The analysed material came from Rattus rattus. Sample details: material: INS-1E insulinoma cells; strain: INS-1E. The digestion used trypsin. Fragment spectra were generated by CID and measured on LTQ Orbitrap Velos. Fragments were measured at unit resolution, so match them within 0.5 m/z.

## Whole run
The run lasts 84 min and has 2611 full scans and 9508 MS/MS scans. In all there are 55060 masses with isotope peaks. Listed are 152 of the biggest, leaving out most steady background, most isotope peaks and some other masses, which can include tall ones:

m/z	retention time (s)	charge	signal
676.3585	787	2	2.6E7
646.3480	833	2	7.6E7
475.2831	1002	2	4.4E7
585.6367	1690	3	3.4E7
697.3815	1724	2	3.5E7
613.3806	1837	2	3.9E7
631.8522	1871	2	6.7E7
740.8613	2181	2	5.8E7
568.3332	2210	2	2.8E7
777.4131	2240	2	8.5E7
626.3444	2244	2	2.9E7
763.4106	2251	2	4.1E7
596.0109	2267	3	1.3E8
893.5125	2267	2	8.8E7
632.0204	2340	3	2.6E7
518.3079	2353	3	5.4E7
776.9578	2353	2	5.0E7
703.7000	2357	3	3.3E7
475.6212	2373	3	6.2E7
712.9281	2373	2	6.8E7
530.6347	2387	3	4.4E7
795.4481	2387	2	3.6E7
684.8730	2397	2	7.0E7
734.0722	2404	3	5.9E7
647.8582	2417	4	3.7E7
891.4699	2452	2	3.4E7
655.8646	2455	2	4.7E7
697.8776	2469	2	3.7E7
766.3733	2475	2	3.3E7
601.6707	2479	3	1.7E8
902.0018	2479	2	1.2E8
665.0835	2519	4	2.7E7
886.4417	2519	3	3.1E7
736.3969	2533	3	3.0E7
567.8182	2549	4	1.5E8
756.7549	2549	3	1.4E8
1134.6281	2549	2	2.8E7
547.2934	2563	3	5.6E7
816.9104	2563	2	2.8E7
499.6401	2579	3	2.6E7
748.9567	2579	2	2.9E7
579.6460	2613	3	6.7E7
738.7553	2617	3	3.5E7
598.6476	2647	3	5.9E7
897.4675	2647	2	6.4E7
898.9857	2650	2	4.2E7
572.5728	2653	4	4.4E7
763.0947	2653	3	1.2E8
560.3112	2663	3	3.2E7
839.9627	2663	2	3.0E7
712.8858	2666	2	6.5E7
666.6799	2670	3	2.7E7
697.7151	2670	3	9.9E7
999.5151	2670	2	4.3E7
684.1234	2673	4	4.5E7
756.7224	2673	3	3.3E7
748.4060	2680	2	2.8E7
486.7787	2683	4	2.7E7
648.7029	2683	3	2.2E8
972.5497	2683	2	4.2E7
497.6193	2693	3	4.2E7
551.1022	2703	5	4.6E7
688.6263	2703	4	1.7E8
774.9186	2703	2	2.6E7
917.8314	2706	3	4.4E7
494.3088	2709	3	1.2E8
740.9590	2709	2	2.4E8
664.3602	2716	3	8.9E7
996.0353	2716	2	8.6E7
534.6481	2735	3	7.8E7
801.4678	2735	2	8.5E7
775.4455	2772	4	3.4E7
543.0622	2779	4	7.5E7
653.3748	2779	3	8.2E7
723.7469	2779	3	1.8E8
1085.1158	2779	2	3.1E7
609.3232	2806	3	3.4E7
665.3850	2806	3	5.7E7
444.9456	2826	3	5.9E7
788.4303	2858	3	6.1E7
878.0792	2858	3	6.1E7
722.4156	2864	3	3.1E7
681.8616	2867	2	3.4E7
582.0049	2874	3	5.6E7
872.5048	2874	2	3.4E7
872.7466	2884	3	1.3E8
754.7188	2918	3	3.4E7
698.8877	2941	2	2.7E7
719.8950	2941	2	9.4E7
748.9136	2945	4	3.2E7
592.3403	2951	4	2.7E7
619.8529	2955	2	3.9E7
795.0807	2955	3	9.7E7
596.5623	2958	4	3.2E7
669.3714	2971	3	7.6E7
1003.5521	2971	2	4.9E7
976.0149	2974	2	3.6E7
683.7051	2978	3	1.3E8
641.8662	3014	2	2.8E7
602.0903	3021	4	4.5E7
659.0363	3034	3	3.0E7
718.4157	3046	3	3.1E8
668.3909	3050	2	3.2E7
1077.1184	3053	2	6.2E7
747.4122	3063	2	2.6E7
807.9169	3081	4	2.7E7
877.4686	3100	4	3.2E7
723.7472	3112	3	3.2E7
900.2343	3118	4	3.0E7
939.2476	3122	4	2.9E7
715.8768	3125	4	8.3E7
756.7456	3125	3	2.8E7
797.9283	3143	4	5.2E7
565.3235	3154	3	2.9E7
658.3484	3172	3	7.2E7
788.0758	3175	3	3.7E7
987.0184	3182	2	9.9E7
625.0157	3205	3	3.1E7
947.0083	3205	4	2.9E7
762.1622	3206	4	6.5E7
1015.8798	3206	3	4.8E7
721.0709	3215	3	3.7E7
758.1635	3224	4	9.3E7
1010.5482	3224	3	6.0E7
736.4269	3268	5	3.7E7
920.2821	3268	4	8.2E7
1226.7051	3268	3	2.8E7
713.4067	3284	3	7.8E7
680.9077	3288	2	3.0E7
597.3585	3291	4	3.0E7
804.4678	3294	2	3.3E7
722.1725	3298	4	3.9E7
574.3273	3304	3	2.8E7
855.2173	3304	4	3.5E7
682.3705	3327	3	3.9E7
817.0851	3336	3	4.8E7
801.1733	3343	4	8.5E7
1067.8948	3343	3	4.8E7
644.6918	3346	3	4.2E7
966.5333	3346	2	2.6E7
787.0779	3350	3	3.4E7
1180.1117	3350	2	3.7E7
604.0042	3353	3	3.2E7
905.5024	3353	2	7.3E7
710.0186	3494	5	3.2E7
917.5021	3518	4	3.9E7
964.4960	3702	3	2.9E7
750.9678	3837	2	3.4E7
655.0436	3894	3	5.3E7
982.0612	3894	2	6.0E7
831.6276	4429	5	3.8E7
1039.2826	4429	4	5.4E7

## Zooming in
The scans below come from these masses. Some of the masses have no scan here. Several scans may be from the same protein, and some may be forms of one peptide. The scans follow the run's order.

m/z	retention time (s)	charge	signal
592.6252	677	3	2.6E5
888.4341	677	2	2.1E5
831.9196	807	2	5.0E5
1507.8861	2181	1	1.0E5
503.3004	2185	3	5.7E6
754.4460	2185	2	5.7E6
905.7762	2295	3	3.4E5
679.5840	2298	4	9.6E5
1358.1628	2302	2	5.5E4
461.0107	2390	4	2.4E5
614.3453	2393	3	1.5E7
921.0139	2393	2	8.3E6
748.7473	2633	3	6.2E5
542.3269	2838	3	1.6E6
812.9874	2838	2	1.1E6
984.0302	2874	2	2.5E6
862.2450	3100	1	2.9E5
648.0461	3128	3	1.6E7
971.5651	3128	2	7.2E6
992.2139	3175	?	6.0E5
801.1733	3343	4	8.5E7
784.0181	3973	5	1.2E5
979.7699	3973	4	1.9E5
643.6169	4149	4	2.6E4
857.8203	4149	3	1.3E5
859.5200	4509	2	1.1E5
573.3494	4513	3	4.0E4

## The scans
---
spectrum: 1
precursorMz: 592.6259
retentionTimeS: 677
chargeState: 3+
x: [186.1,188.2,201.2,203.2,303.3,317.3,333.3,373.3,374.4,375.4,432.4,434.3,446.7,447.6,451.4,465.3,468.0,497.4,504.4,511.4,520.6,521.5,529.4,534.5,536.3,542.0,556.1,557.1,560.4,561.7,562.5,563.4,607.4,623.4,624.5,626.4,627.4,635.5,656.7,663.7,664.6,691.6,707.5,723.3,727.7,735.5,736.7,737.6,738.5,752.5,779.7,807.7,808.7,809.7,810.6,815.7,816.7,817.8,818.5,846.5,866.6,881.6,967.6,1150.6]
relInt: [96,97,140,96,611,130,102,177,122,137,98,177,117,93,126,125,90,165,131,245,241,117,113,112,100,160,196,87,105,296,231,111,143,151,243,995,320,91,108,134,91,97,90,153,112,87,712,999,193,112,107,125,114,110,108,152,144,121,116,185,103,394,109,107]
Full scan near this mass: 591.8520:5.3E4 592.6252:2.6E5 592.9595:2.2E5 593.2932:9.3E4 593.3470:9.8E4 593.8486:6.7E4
Explained peaks:
y2+ +QR 303.3
y3+ +E 432.4
y4+ +P 529.4
y5+ +P 626.4
y11++ 656.7
b1+ +[iTRAQ8plex]-C[Carbamidomethyl] 465.3
b2+ +A 536.3
b3+ +A 607.4
b4+ +E 736.7
b7+ +REE 1150.6
b8++ +P 624.5
b10++ +PE 737.6
b6++ or y4-H2O+ 511.4
y5+ isotope 627.4
Proposed peptide: [iTRAQ8plex]-C[Carbamidomethyl]AAEREEPPEQR - firm

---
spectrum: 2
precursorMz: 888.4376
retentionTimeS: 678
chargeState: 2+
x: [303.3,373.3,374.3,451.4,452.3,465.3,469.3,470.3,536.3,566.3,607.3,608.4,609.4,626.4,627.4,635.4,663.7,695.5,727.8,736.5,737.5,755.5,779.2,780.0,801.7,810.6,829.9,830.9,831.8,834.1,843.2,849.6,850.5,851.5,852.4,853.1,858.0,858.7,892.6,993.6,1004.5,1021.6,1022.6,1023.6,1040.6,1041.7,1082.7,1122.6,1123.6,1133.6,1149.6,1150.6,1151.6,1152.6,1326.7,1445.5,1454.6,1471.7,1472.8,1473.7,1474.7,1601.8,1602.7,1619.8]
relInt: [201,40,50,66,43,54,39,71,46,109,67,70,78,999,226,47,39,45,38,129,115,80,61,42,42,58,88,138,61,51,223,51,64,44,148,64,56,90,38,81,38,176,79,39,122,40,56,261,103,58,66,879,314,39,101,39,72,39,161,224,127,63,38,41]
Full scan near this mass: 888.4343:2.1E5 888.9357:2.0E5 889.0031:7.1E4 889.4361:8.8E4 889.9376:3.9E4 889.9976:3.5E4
Same neutral mass as scan 1, in a different charge state and at about the same time. Recurring here: scan 1's b1+, b2+, b3+, b4+, b7+, y2+ and y5+.
Explained peaks:
y2+ +QR 303.3
y5+ +PPE 626.4
y6+ +E 755.5
y8+ +RE 1040.6
b1+ +[iTRAQ8plex]-C[Carbamidomethyl] 465.3
b2+ +A 536.3
b3+ +A 607.3
b4+ +E 736.5
b5+ +R 892.6
b6+ +E 1021.6
b7+ +E 1150.6
b10+ +PPE 1473.7
b11+ +Q 1601.8
y5-H2O+ 608.4
y5-NH3+ 609.4
b6-NH3+ 1004.5
b7-NH3+ 1133.6
b9-H2O+ 1326.7
a6+ 993.6
a7+ 1122.6
y5+ isotope 627.4
y8+ isotope 1041.7
b7+ isotope 1151.6
b10+ isotope 1474.7
b11+ isotope 1602.7
Proposed peptide: [iTRAQ8plex]-C[Carbamidomethyl]AAEREEPPEQR - firm

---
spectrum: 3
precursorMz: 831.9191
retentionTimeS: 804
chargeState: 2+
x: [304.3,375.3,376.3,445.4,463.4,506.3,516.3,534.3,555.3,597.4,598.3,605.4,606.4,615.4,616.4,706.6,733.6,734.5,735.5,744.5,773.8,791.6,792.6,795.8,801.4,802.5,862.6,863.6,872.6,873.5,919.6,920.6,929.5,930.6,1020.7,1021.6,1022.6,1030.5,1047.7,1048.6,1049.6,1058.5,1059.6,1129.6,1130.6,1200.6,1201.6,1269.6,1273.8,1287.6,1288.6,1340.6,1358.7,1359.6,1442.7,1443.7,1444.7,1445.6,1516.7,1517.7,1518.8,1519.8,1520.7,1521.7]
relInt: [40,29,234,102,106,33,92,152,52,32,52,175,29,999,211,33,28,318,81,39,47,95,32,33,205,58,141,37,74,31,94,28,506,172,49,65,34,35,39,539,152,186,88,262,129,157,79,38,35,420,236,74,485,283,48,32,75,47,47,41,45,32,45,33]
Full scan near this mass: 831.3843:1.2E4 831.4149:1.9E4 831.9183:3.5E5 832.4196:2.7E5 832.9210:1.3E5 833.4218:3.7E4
Explained peaks:
y7+ 615.4
y8+ +E 744.5
y9+ +G 801.4
y10+ +A 872.6
y11+ +G 929.5
y12+ +E 1058.5
y13+ +A 1129.6
y14+ +A 1200.6
y15+ +S 1287.6
b1+ +[iTRAQ8plex]-A 376.3
b2+ +S 463.4
b3+ +A 534.3
b4+ +A 605.4
b5+ +E 734.5
b6+ +G 791.6
b7+ +A 862.6
b8+ +G 919.6
b9+ +E 1048.6
b12+ +PGA 1273.8
y7-H2O+ 597.4
y7-NH3+ 598.3
y15-H2O+ 1269.6
b2-H2O+ 445.4
b3-H2O+ 516.3
b9-H2O+ 1030.5
a3+ 506.3
a5+ 706.6
a9+ 1020.7
b4+ isotope 606.4
y7+ isotope 616.4
b5+ isotope 735.5
b6+ isotope 792.6
y9+ isotope 802.5
b7+ isotope 863.6
y10+ isotope 873.5
b8+ isotope 920.6
y11+ isotope 930.6
b9+ isotope 1049.6
y12+ isotope 1059.6
y13+ isotope 1130.6
y14+ isotope 1201.6
y15+ isotope 1288.6
Proposed peptide: [iTRAQ8plex]-ASAAEGAGEPGASAGR - firm

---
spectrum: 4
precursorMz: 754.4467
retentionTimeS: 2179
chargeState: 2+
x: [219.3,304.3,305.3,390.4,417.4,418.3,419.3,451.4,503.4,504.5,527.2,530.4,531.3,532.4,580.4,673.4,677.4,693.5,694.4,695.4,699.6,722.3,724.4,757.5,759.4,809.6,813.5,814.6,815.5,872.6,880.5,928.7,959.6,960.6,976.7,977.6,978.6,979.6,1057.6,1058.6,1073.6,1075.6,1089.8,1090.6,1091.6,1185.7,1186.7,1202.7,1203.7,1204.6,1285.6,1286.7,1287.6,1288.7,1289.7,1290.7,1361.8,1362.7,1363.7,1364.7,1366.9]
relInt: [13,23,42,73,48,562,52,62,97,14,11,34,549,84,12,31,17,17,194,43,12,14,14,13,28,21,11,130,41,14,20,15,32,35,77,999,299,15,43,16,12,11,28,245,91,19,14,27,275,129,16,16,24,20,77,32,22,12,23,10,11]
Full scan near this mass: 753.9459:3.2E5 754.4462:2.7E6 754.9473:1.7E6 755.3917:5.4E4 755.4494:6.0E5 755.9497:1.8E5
Explained peaks:
y1+ +K[iTRAQ8plex] 451.4
y2+ +E 580.4
y3+ +N 694.4
y4+ +D 809.6
y6+ +PA 977.6
y7+ +I 1090.6
b1+ +[iTRAQ8plex]-L 418.3
b2+ +I 531.3
b5+ +PAD 814.6
b7+ +NE 1057.6
y6-H2O+ 959.6
y6-NH3+ 960.6
a1+ 390.4
a2+ 503.4
b1+ isotope 419.3
b2+ isotope 532.4
y3+ isotope 695.4
b5+ isotope 815.5
y6+ isotope 978.6
b7+ isotope 1058.6
y7+ isotope 1091.6
Proposed peptide: [iTRAQ8plex]-LIPADNEK[iTRAQ8plex] - firm

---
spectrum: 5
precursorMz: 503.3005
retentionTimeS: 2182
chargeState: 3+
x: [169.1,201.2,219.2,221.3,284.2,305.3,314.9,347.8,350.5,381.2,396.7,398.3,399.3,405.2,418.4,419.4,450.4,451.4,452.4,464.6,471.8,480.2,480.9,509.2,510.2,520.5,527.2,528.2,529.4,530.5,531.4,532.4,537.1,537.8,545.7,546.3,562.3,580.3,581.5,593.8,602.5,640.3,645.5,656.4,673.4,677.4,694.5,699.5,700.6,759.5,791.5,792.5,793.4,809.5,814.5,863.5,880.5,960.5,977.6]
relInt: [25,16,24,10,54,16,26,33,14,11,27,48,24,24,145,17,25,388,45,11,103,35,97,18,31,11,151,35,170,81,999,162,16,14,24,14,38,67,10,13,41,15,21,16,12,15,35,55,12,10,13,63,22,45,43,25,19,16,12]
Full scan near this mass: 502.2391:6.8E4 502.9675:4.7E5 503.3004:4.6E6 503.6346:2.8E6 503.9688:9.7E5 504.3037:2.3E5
The same neutral mass as scan 4, in a different charge state and at about the same time. Shared peaks include scan 4's b1+, b2+, b5+, y1+, y2+, y3+, y4+ and y6+.
Explained peaks:
y1+ +K[iTRAQ8plex] 451.4
y2+ +E 580.3
y3+ +N 694.5
y3++ 347.8
y4+ +D 809.5
y4++ 405.2
y5+ +A 880.5
y6+ +P 977.6
b1+ +[iTRAQ8plex]-L 418.4
b2+ +I 531.4
b4+ +PA 699.5
b5+ +D 814.5
b7++ +NE 529.4
y2-H2O+ 562.3
y4-NH3+ 792.5
y5-NH3+ 863.5
b1+ isotope 419.4
y1+ isotope 452.4
b2+ isotope 532.4
y2+ isotope 581.5
b4+ isotope 700.6
y4-NH3+ isotope 793.4
Proposed peptide: [iTRAQ8plex]-LIPADNEK[iTRAQ8plex] - firm

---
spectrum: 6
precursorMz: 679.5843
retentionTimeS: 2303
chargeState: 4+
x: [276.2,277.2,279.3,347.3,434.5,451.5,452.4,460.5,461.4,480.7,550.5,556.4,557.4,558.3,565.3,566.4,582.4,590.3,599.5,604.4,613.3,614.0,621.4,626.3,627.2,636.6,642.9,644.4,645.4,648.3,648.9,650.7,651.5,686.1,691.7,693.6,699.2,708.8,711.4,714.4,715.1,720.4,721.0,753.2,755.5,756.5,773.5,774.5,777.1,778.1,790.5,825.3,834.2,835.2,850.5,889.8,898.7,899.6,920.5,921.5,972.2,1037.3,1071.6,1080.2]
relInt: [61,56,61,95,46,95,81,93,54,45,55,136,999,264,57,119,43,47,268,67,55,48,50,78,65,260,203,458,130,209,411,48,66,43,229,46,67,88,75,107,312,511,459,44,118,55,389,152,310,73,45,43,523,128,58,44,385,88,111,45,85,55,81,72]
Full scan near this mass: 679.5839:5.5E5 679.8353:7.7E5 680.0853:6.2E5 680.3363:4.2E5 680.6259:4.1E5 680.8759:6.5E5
Explained peaks:
y2+ +TR 276.2
y3+ +A 347.3
y5+ +PL 557.4
y5++ 279.3
y6+ +S 644.4
y7+ +E 773.5
y8+ +M[Oxidation] 920.5
y10++ +NE 582.4
b5+ 850.5
b10++ 720.4
b11++ +I 777.1
b12++ +N 834.2
b12+++ 556.4
b13++ +E 898.7
b13+++ 599.5
b14++ +M[Oxidation] 972.2
b14+++ 648.3
b15+++ +E 691.7
b16++ +S 1080.2
y7-H2O+ 755.5
b10-H2O++ 711.4
y5+ isotope 558.3
y6+ isotope 645.4
y7+ isotope 774.5
y8+ isotope 921.5
Proposed peptide: [iTRAQ8plex]-ESTVEHTHVDINEM[Oxidation]ESPLATR - firm

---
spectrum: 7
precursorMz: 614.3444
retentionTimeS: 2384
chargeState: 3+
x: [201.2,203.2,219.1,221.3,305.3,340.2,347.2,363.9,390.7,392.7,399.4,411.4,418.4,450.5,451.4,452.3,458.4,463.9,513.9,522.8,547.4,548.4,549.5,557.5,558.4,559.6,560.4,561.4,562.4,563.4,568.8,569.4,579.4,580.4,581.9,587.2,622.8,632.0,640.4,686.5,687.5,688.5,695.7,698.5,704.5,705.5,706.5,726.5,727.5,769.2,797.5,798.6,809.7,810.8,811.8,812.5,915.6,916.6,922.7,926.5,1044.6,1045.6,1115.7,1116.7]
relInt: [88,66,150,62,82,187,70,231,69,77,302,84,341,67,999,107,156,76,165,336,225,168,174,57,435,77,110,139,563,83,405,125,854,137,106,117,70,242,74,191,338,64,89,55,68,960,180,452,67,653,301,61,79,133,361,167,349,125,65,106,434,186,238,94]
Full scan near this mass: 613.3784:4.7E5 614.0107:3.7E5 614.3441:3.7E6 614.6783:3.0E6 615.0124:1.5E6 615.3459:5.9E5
Explained peaks:
y1+ +K[iTRAQ8plex] 451.4
y2+ +Q 579.4
y3+ +M[Oxidation] 726.5
y3++ 363.9
y4+ +A 797.5
y4++ 399.4
y5+ +E 926.5
y5++ 463.9
y7++ +PL 568.8
b1+ +[iTRAQ8plex]-I 418.4
b2+ +E 547.4
b4+ +GT 705.5
b6+ +PL 915.6
b6++ 458.4
b7+ +E 1044.6
b7++ 522.8
b8+ +A 1115.7
b8++ 558.4
b9++ +M[Oxidation] 632.0
y2-H2O+ 561.4
y2-NH3+ 562.4
b5-H2O++ 392.7
b7-H2O++ 513.9
b8-H2O++ 549.5
b9-H2O++ 622.8
y1+ isotope 452.3
y2-NH3+ isotope 563.4
y2+ isotope 580.4
b4+ isotope 706.5
y3+ isotope 727.5
y4+ isotope 798.6
b6+ isotope 916.6
b7+ isotope 1045.6
b8+ isotope 1116.7
Proposed peptide: [iTRAQ8plex]-IEGTPLEAM[Oxidation]QK[iTRAQ8plex] - firm

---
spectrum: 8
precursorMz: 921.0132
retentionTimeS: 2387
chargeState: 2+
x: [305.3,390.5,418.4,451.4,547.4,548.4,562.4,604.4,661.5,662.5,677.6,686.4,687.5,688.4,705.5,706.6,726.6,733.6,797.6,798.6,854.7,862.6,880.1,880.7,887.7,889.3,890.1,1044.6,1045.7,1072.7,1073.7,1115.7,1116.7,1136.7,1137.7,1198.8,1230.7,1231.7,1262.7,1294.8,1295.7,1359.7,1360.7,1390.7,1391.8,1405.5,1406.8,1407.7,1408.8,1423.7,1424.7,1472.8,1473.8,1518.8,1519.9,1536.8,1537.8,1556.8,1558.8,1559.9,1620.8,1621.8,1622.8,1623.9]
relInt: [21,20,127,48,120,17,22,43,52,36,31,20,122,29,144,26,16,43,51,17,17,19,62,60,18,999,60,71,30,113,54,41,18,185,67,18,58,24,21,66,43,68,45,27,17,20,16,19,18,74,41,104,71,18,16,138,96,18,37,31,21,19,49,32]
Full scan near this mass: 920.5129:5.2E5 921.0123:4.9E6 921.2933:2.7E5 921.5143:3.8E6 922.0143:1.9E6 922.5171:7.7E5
The same neutral mass as scan 7, at another charge and at about the same time. Shared peaks include that scan's b1+, b2+, b4+, b7+, b8+, y1+, y3+ and y4+.
Explained peaks:
y1+ +K[iTRAQ8plex] 451.4
y3+ +M[Oxidation]Q 726.6
y4+ +A 797.6
y7+ +PLE 1136.7
y9+ +GT 1294.8
y10+ +E 1423.7
b1+ +[iTRAQ8plex]-I 418.4
b2+ +E 547.4
b3+ +G 604.4
b4+ +T 705.5
b7+ +PLE 1044.6
b8+ +A 1115.7
b9+ +M[Oxidation] 1262.7
b10+ +Q 1390.7
y2-NH3+ 562.4
b4-H2O+ 687.5
a1+ 390.5
a4+ 677.6
b2+ isotope 548.4
b4+ isotope 706.6
y4+ isotope 798.6
b7+ isotope 1045.7
b8+ isotope 1116.7
y7+ isotope 1137.7
y9+ isotope 1295.7
b10+ isotope 1391.8
y10+ isotope 1424.7
Proposed peptide: [iTRAQ8plex]-IEGTPLEAM[Oxidation]QK[iTRAQ8plex] - firm

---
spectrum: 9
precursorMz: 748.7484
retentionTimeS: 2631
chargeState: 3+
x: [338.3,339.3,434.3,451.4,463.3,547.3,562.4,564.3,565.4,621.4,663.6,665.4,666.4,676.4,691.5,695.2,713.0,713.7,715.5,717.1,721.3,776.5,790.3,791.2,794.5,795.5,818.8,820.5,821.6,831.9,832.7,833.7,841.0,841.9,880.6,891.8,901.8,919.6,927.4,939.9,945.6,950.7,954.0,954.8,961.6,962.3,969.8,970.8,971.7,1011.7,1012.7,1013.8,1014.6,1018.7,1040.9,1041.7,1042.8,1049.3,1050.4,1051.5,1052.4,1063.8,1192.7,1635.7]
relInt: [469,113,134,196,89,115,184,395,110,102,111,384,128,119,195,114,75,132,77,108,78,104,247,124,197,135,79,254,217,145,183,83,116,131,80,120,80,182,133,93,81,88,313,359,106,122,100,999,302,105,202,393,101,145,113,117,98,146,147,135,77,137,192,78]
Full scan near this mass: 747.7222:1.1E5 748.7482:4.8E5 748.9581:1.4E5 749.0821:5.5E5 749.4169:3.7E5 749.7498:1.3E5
Explained peaks:
y2+ +YR 338.3
y4+ +PE 564.3
y5+ +T 665.4
y6+ +E 794.5
y8++ +VK[iTRAQ8plex] 663.6
y9++ +V 713.0
y11++ +EE 841.9
y12++ +V 891.8
y13++ +A 927.4
b2+ +[iTRAQ8plex]-SA 463.3
b3+ +V 562.4
b4+ +E 691.5
b5+ +E 820.5
b6+ +V 919.6
b7+ +V 1018.7
b10++ +K[iTRAQ8plex]ET 841.0
b12++ +PE 954.0
y4-NH3+ 547.3
y6-H2O+ 776.5
b8-H2O++ 717.1
b11-H2O++ 880.6
y4+ isotope 565.4
y5+ isotope 666.4
Proposed peptide: [iTRAQ8plex]-SAVEEVVK[iTRAQ8plex]ETPEYR - firm

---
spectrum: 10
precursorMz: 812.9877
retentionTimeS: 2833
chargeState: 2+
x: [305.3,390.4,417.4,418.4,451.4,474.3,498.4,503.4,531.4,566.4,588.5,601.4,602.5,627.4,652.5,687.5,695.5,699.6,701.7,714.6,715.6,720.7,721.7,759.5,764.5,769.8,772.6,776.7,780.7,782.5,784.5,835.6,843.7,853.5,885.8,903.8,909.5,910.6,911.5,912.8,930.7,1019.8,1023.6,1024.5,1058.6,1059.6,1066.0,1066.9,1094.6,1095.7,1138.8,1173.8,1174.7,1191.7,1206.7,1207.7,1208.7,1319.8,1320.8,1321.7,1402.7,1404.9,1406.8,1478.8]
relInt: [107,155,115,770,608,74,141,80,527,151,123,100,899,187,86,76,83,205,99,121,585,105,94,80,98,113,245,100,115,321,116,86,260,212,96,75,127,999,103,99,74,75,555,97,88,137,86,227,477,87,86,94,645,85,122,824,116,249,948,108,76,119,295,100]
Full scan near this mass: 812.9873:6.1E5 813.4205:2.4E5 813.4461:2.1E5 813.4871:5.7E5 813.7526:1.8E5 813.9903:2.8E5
Explained peaks:
y1+ +K[iTRAQ8plex] 451.4
y2+ +D 566.4
y3+ +E 695.5
y4+ +S 782.5
y5+ +A 853.5
y6+ +G 910.6
y7+ +I 1023.6
y8+ +A 1094.6
y9+ +L 1207.7
b1+ +[iTRAQ8plex]-I 418.4
b2+ +L 531.4
b3+ +A 602.5
b4+ +I 715.6
b5+ +G 772.6
b6+ +A 843.7
b7+ +S 930.7
b8+ +E 1059.6
b9+ +D 1174.7
y4-H2O+ 764.5
a1+ 390.4
a4+ 687.5
a2+ or y7-H2O++ 503.4
y6+ isotope 911.5
y7+ isotope 1024.5
y8+ isotope 1095.7
y9+ isotope 1208.7
Proposed peptide: [iTRAQ8plex]-ILAIGASEDK[iTRAQ8plex] - firm

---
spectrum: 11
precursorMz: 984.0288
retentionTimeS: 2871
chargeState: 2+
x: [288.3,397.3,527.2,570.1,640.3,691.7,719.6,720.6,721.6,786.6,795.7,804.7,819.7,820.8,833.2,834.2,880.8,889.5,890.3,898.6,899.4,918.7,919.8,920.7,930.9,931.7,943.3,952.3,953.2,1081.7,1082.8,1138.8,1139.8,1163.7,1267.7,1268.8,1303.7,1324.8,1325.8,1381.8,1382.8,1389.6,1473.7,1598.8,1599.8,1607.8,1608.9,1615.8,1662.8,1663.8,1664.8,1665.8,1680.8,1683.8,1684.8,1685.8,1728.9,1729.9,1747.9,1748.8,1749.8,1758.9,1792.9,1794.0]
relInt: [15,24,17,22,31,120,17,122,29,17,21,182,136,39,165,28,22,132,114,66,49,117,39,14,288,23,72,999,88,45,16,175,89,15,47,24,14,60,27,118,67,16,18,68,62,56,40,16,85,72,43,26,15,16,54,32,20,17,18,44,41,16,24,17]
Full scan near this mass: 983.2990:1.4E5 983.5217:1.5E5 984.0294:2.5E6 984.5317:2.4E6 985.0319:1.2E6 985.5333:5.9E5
Explained peaks:
y2+ +LR 288.3
y3+ +K[iTRAQ8plex] 720.6
y4+ +V 819.7
y5+ +V 918.7
y6+ +Y 1081.7
y7+ +G 1138.8
y7++ 570.1
y8+ +E 1267.7
y9+ +G 1324.8
y10+ +G 1381.8
y10++ 691.7
y12+ +PE 1607.8
y12++ 804.7
y13++ +G 833.2
y14++ +L 889.5
b14+ 1792.9
b13-NH3+ 1662.8
y3+ isotope 721.6
y4+ isotope 820.8
y5+ isotope 919.8
y6+ isotope 1082.8
y7+ isotope 1139.8
y8+ isotope 1268.8
y9+ isotope 1325.8
y10+ isotope 1382.8
y12+ isotope 1608.9
b13-NH3+ isotope 1663.8
b14+ isotope 1794.0
Proposed peptide: [Acetyl]-M[Oxidation]LGPEGGEGYVVK[iTRAQ8plex]LR - firm

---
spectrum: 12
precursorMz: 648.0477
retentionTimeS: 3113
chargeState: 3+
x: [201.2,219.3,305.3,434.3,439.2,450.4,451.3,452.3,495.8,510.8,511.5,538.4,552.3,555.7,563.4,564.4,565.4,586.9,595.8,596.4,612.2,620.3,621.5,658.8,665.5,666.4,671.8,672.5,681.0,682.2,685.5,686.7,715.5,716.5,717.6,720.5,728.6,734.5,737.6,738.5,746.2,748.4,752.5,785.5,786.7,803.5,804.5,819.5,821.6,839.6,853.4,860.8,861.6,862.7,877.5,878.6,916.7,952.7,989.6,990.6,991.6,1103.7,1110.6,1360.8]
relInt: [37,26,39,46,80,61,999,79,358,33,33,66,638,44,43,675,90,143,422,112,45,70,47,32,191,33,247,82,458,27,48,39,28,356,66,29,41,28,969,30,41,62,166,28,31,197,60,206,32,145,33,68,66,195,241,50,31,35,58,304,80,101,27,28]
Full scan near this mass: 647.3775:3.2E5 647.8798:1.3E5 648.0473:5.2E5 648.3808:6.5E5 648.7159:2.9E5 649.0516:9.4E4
Explained peaks:
y1+ +K[iTRAQ8plex] 451.3
y2+ +I 564.4
y3+ +T 665.5
y4+ +S 752.5
y5+ +S 839.6
y6+ +L 952.7
b4+ 748.4
b5+ +E 877.5
b5++ 439.2
b6+ +I 990.6
b6++ 495.8
b7+ +L 1103.7
b7++ 552.3
b8++ +S 595.8
y4-H2O+ 734.5
y5-H2O+ 821.6
b8-H2O++ 586.9
b10-H2O+ 1360.8
b10-H2O++ 681.0
b11-H2O++ 737.6
y1+ isotope 452.3
y2+ isotope 565.4
y3+ isotope 666.4
b5+ isotope 878.6
b6+ isotope 991.6
Proposed peptide: [iTRAQ8plex]-ENSIEILSSTIK[iTRAQ8plex] - firm

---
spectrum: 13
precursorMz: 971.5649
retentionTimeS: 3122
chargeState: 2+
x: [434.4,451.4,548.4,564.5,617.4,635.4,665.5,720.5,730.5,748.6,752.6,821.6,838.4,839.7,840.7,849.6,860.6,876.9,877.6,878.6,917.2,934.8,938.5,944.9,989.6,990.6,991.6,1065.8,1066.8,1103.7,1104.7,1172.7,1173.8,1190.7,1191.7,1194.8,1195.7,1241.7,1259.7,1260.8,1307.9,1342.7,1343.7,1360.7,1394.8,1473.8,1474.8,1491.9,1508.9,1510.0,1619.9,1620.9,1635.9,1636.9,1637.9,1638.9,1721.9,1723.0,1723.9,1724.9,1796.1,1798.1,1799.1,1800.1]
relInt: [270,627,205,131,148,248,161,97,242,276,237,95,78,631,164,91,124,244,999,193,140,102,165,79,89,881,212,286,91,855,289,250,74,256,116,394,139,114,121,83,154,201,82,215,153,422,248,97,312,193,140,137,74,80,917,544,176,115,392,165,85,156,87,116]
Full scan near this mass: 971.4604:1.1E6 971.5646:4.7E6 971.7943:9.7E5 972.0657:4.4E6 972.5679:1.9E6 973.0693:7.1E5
Same neutral mass as scan 12, at another charge and at about the same time. Shared peaks include scan 12's b5+, b6+, b7+, y1+, y2+, y3+, y4+ and y5+.
Explained peaks:
y1+ +K[iTRAQ8plex] 451.4
y2+ +I 564.5
y3+ +T 665.5
y4+ +S 752.6
y5+ +S 839.7
y7+ +IL 1065.8
y8+ +E 1194.8
y9+ +I 1307.9
y10+ +S 1394.8
y11+ +N 1508.9
b1+ +[iTRAQ8plex]-E 434.4
b2+ +N 548.4
b3+ +S 635.4
b4+ +I 748.6
b5+ +E 877.6
b6+ +I 990.6
b7+ +L 1103.7
b8+ +S 1190.7
b11+ +STI 1491.9
y5-H2O+ 821.6
b3-H2O+ 617.4
b4-H2O+ 730.5
b5-NH3+ 860.6
b8-H2O+ 1172.7
b9-H2O+ 1259.7
b10-H2O+ 1360.7
b11-H2O+ 1473.8
a4+ 720.5
a5+ 849.6
y5+ isotope 840.7
b5+ isotope 878.6
b6+ isotope 991.6
y7+ isotope 1066.8
b7+ isotope 1104.7
b8+ isotope 1191.7
y8+ isotope 1195.7
b11-H2O+ isotope 1474.8
y11+ isotope 1510.0
Proposed peptide: [iTRAQ8plex]-ENSIEILSSTIK[iTRAQ8plex] - firm

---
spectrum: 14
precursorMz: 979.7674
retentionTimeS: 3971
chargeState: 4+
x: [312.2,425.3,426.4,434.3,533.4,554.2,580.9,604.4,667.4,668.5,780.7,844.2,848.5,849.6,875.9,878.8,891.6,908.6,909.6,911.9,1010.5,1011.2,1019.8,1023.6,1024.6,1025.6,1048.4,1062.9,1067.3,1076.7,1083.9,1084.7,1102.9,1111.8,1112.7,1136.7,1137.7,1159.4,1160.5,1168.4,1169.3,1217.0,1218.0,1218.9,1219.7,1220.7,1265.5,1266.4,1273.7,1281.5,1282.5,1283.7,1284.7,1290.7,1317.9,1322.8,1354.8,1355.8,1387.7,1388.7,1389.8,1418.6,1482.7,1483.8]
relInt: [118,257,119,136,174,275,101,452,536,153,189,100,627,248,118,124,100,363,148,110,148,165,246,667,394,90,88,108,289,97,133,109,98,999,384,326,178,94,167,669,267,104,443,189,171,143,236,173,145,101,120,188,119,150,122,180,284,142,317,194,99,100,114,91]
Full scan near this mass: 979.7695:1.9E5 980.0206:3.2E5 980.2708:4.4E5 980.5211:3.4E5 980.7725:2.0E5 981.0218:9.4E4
Explained peaks:
y2+ +HR 312.2
y3+ +L 425.3
y4+ +E 554.2
y5+ +L 667.4
y6+ +I 780.7
y7+ +Q 908.6
y8+ +D 1023.6
y9+ +I 1136.7
y10+ +M[Oxidation] 1283.7
y11+ +A 1354.8
y12+ +Q 1482.7
y18++ 1048.4
y19++ +A 1083.9
y21++ +HE 1217.0
y22++ +P 1265.5
y22+++ 844.2
b1+ +[iTRAQ8plex]-E 434.3
b2+ +V 533.4
b3+ +A 604.4
b5+ +PF 848.5
b9+ 1273.7
b10+ +N 1387.7
b16++ 1019.8
b18++ +LA 1111.8
b19++ +L 1168.4
b20++ +V 1218.0
b19-H2O++ 1159.4
y5+ isotope 668.5
b5+ isotope 849.6
y7+ isotope 909.6
y8+ isotope 1024.6
y9+ isotope 1137.7
y10+ isotope 1284.7
y11+ isotope 1355.8
b10+ isotope 1388.7
y12+ isotope 1483.8
Proposed peptide: [iTRAQ8plex]-EVAPFPNTLNPHEAESLALVQAM[Oxidation]IDQILELHR - firm

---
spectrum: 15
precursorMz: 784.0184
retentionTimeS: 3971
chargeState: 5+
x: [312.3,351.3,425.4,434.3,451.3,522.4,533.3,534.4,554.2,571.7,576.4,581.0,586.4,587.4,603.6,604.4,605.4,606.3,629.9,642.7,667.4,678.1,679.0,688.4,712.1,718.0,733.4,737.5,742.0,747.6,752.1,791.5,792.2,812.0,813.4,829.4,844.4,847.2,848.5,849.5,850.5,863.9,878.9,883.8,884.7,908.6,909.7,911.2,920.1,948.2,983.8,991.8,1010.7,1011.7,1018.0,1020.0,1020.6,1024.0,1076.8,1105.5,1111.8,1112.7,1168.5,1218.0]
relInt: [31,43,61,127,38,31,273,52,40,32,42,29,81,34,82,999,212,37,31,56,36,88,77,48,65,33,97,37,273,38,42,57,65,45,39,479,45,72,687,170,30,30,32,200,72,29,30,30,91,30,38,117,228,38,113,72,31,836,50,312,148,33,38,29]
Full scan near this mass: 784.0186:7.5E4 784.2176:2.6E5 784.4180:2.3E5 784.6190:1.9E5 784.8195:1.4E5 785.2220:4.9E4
The same neutral mass as scan 14, in a different charge state and at about the same time. Recurring here: that scan's b1+, b2+, b3+, b5+, b18++, y5+ and y7+.
Explained peaks:
y5+ 667.4
y7+ +QI 908.6
y11++ 678.1
y12++ +Q 742.0
y17++ 983.8
y27+++ 1024.0
b1+ +[iTRAQ8plex]-E 434.3
b2+ +V 533.3
b3+ +A 604.4
b5+ +PF 848.5
b18++ 1111.8
b3-H2O+ 586.4
b16-H2O++ 1010.7
a3+ 576.4
b2+ isotope 534.4
b3-H2O+ isotope 587.4
b3+ isotope 605.4
b5+ isotope 849.5
Proposed peptide: [iTRAQ8plex]-EVAPFPNTLNPHEAESLALVQAM[Oxidation]IDQILELHR - firm

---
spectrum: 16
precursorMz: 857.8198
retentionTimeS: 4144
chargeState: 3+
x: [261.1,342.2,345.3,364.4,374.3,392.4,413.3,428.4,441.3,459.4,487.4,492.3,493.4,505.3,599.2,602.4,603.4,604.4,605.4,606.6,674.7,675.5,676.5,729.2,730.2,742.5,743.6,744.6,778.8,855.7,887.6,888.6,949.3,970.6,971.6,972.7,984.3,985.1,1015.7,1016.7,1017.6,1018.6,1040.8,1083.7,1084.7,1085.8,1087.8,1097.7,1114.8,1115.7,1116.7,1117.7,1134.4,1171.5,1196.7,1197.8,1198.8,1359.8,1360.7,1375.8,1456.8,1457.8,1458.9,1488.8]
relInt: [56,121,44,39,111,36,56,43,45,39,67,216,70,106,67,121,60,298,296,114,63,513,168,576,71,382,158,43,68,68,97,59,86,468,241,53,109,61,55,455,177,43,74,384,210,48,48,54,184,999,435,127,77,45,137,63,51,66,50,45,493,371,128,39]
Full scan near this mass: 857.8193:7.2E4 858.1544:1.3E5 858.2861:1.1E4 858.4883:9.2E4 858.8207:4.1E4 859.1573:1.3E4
Explained peaks:
y3+ +LGR 345.3
y4+ +F 492.3
y5+ +L 605.4
y6+ +H 742.5
y7+ +L 855.7
y7++ 428.4
y8+ +D 970.6
y9+ +L 1083.7
y10+ +L 1196.7
y10++ 599.2
y11+ +Y 1359.8
y12+ +P 1456.8
y12++ 729.2
y16++ 949.3
b1+ +[iTRAQ8plex]-S 392.4
b2+ +L 505.3
b3+ +V 604.4
b4+ +A 675.5
b6+ +PD 887.6
b7+ +E 1016.7
b8+ +V 1115.7
b10+ +PY 1375.8
b11+ +L 1488.8
b15++ 984.3
b16++ +L 1040.8
b2-H2O+ 487.4
b8-H2O+ 1097.7
a1+ 364.4
y4+ isotope 493.4
b4+ isotope 676.5
y6+ isotope 743.6
b6+ isotope 888.6
y8+ isotope 971.6
b7+ isotope 1017.6
y9+ isotope 1084.7
b8+ isotope 1116.7
y10+ isotope 1197.8
y11+ isotope 1360.7
y12+ isotope 1457.8
Proposed peptide: [iTRAQ8plex]-SLVAPDEVPYLLDLHLFLGR - firm

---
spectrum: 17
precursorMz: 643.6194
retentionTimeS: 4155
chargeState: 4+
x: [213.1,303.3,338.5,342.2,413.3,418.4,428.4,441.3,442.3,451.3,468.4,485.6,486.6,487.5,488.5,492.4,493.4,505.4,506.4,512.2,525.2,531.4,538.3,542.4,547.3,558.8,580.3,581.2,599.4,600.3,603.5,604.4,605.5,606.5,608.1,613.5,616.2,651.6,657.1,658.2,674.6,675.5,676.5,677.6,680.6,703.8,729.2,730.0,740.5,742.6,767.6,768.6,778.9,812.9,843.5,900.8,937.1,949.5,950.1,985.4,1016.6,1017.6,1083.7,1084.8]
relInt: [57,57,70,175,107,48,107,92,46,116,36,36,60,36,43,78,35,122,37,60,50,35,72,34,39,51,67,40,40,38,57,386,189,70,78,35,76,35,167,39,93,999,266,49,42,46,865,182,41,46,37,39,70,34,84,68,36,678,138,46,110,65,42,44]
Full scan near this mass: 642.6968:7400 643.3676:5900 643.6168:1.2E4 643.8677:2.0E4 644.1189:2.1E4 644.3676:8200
The same neutral mass as scan 16, in a different charge state and at about the same time. The peaks in common include scan 16's b7+, y4+, y5+, y6+, y7++, y9+, y12++ and y16++.
Explained peaks:
y4+ 492.4
y5+ +L 605.5
y6+ +H 742.6
y7++ +L 428.4
y9+ +LD 1083.7
y11++ +YL 680.6
y12++ +P 729.2
y14++ +EV 843.5
y16++ +PD 949.5
y17+++ +A 657.1
b2+ +[iTRAQ8plex]-SL 505.4
b3+ +V 604.4
b4+ +A 675.5
b7+ +PDE 1016.6
y4+ isotope 493.4
b2+ isotope 506.4
y5+ isotope 606.5
b4+ isotope 676.5
b7+ isotope 1017.6
Proposed peptide: [iTRAQ8plex]-SLVAPDEVPYLLDLHLFLGR - firm

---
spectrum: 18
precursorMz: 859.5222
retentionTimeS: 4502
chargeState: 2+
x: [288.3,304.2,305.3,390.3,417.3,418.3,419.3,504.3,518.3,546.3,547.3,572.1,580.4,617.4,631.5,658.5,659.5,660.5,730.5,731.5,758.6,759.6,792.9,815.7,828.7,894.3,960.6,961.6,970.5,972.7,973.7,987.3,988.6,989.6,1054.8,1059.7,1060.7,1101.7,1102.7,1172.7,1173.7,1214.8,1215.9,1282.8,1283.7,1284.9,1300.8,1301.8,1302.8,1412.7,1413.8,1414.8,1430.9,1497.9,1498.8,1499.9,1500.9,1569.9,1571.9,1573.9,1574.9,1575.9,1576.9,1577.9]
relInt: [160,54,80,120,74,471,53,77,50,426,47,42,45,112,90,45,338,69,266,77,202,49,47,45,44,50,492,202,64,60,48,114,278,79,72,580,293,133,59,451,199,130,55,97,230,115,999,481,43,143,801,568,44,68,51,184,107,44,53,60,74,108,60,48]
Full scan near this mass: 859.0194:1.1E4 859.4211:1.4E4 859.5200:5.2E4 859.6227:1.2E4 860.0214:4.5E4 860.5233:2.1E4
Explained peaks:
y2+ +IR 288.3
y3+ +E 417.3
y4+ +S 504.3
y5+ +I 617.4
y6+ +I 730.5
y8+ +TE 960.6
y9+ +V 1059.7
y10+ +I 1172.7
y11+ +Q 1300.8
b1+ +[iTRAQ8plex]-I 418.3
b2+ +Q 546.3
b3+ +I 659.5
b4+ +V 758.6
b6+ +TE 988.6
b7+ +I 1101.7
b8+ +I 1214.8
b10+ +SE 1430.9
y11-H2O+ 1282.8
b6-H2O+ 970.5
b10-H2O+ 1412.7
b10-NH3+ 1413.8
a1+ 390.3
a2+ 518.3
a3+ 631.5
y11-NH3+ or b9-H2O+ 1283.7
b1+ isotope 419.3
b2+ isotope 547.3
b3+ isotope 660.5
y6+ isotope 731.5
b4+ isotope 759.6
y8+ isotope 961.6
b6+ isotope 989.6
y9+ isotope 1060.7
b7+ isotope 1102.7
y10+ isotope 1173.7
b8+ isotope 1215.9
b10-NH3+ isotope 1414.8
Proposed peptide: [iTRAQ8plex]-IQIVTEIISEIR - firm

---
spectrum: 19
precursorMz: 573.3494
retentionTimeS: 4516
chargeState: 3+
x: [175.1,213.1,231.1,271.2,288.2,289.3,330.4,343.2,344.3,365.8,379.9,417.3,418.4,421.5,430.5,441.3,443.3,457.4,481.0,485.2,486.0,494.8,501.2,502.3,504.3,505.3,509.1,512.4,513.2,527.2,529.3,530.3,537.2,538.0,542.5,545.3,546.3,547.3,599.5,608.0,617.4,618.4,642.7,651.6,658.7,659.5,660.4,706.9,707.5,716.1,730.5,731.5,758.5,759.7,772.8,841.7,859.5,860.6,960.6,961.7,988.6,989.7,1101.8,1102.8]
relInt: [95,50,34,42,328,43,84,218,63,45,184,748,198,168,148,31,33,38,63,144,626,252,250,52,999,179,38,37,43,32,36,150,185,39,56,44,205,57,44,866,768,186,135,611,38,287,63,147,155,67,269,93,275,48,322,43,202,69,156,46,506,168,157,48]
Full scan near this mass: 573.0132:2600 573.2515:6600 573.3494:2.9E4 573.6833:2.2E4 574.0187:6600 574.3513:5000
Same neutral mass as scan 18, in a different charge state and at about the same time. Recurring here: that scan's b4+, b6+, b7+, y2+, y3+, y4+, y5+ and y8+.
Explained peaks:
y1+ +R 175.1
y2+ +I 288.2
y3+ +E 417.3
y4+ +S 504.3
y5+ +I 617.4
y6++ +I 365.8
y7++ +E 430.5
y8+ +T 960.6
y8++ 481.0
y9++ +V 530.3
b2+ +[iTRAQ8plex]-IQ 546.3
b3+ +I 659.5
b3++ 330.4
b4+ +V 758.5
b4++ 379.9
b6+ +TE 988.6
b6++ 494.8
b7+ +I 1101.8
b8++ +I 608.0
b9++ +S 651.6
b10++ +E 716.1
b11++ +I 772.8
y2-NH3+ 271.2
b2-NH3+ 529.3
b5-H2O+ 841.7
b6-H2O++ 486.0
b7-H2O++ 542.5
b10-H2O++ 706.9
y6+ or a4+ 730.5
y7+ or b5+ 859.5
y4+ isotope 505.3
b2+ isotope 547.3
y5+ isotope 618.4
b3+ isotope 660.4
b4+ isotope 759.7
y8+ isotope 961.7
b6+ isotope 989.7
b7+ isotope 1102.8
Proposed peptide: [iTRAQ8plex]-IQIVTEIISEIR - firm

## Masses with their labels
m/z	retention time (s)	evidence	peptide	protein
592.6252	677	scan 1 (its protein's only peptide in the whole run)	[iTRAQ8plex]-C[Carbamidomethyl]AAEREEPPEQR	Pithd1 (rests on one peptide)
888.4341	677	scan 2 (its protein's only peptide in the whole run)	[iTRAQ8plex]-C[Carbamidomethyl]AAEREEPPEQR	Pithd1 (rests on one peptide)
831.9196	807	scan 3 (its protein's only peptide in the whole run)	[iTRAQ8plex]-ASAAEGAGEPGASAGR	Wdr26 (rests on one peptide)
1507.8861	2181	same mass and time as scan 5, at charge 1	[iTRAQ8plex]-LIPADNEK[iTRAQ8plex]	Dlat
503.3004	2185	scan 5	[iTRAQ8plex]-LIPADNEK[iTRAQ8plex]	Dlat
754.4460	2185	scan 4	[iTRAQ8plex]-LIPADNEK[iTRAQ8plex]	Dlat
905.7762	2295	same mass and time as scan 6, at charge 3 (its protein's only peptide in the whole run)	[iTRAQ8plex]-ESTVEHTHVDINEM[Oxidation]ESPLATR	Nt5c2 (rests on one peptide)
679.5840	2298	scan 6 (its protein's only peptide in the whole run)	[iTRAQ8plex]-ESTVEHTHVDINEM[Oxidation]ESPLATR	Nt5c2 (rests on one peptide)
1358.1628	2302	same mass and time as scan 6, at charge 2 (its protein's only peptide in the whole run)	[iTRAQ8plex]-ESTVEHTHVDINEM[Oxidation]ESPLATR	Nt5c2 (rests on one peptide)
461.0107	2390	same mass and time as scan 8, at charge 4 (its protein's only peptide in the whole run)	[iTRAQ8plex]-IEGTPLEAM[Oxidation]QK[iTRAQ8plex]	Ndufb3 (rests on one peptide)
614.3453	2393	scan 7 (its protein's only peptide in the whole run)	[iTRAQ8plex]-IEGTPLEAM[Oxidation]QK[iTRAQ8plex]	Ndufb3 (rests on one peptide)
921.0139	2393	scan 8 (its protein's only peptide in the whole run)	[iTRAQ8plex]-IEGTPLEAM[Oxidation]QK[iTRAQ8plex]	Ndufb3 (rests on one peptide)
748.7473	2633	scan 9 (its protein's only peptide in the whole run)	[iTRAQ8plex]-SAVEEVVK[iTRAQ8plex]ETPEYR	Rnf20 (rests on one peptide)
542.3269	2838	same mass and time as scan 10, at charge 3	[iTRAQ8plex]-ILAIGASEDK[iTRAQ8plex]	Dlat
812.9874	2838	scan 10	[iTRAQ8plex]-ILAIGASEDK[iTRAQ8plex]	Dlat
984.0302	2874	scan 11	[Acetyl]-M[Oxidation]LGPEGGEGYVVK[iTRAQ8plex]LR	Hnrnpf
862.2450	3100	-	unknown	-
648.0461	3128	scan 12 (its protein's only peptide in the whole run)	[iTRAQ8plex]-ENSIEILSSTIK[iTRAQ8plex]	Czib (rests on one peptide)
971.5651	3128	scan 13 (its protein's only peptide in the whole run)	[iTRAQ8plex]-ENSIEILSSTIK[iTRAQ8plex]	Czib (rests on one peptide)
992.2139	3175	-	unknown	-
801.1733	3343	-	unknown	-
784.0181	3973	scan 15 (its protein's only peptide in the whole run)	[iTRAQ8plex]-EVAPFPNTLNPHEAESLALVQAM[Oxidation]IDQILELHR	Hexd (rests on one peptide)
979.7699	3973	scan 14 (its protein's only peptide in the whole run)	[iTRAQ8plex]-EVAPFPNTLNPHEAESLALVQAM[Oxidation]IDQILELHR	Hexd (rests on one peptide)
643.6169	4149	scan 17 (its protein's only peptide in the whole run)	[iTRAQ8plex]-SLVAPDEVPYLLDLHLFLGR	Ddx54 (rests on one peptide)
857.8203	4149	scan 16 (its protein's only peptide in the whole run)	[iTRAQ8plex]-SLVAPDEVPYLLDLHLFLGR	Ddx54 (rests on one peptide)
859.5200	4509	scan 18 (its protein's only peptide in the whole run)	[iTRAQ8plex]-IQIVTEIISEIR	Ncapg (rests on one peptide)
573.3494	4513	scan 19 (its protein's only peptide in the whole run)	[iTRAQ8plex]-IQIVTEIISEIR	Ncapg (rests on one peptide)

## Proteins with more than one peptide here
- Scans 4, 5 and 10: 2 peptides of Dihydrolipoyllysine-residue acetyltransferase component of pyruvate dehydrogenase complex, mitochondrial (Dlat, P08461, Rattus norvegicus). These scans cover residues 572-589 of its 632 residues.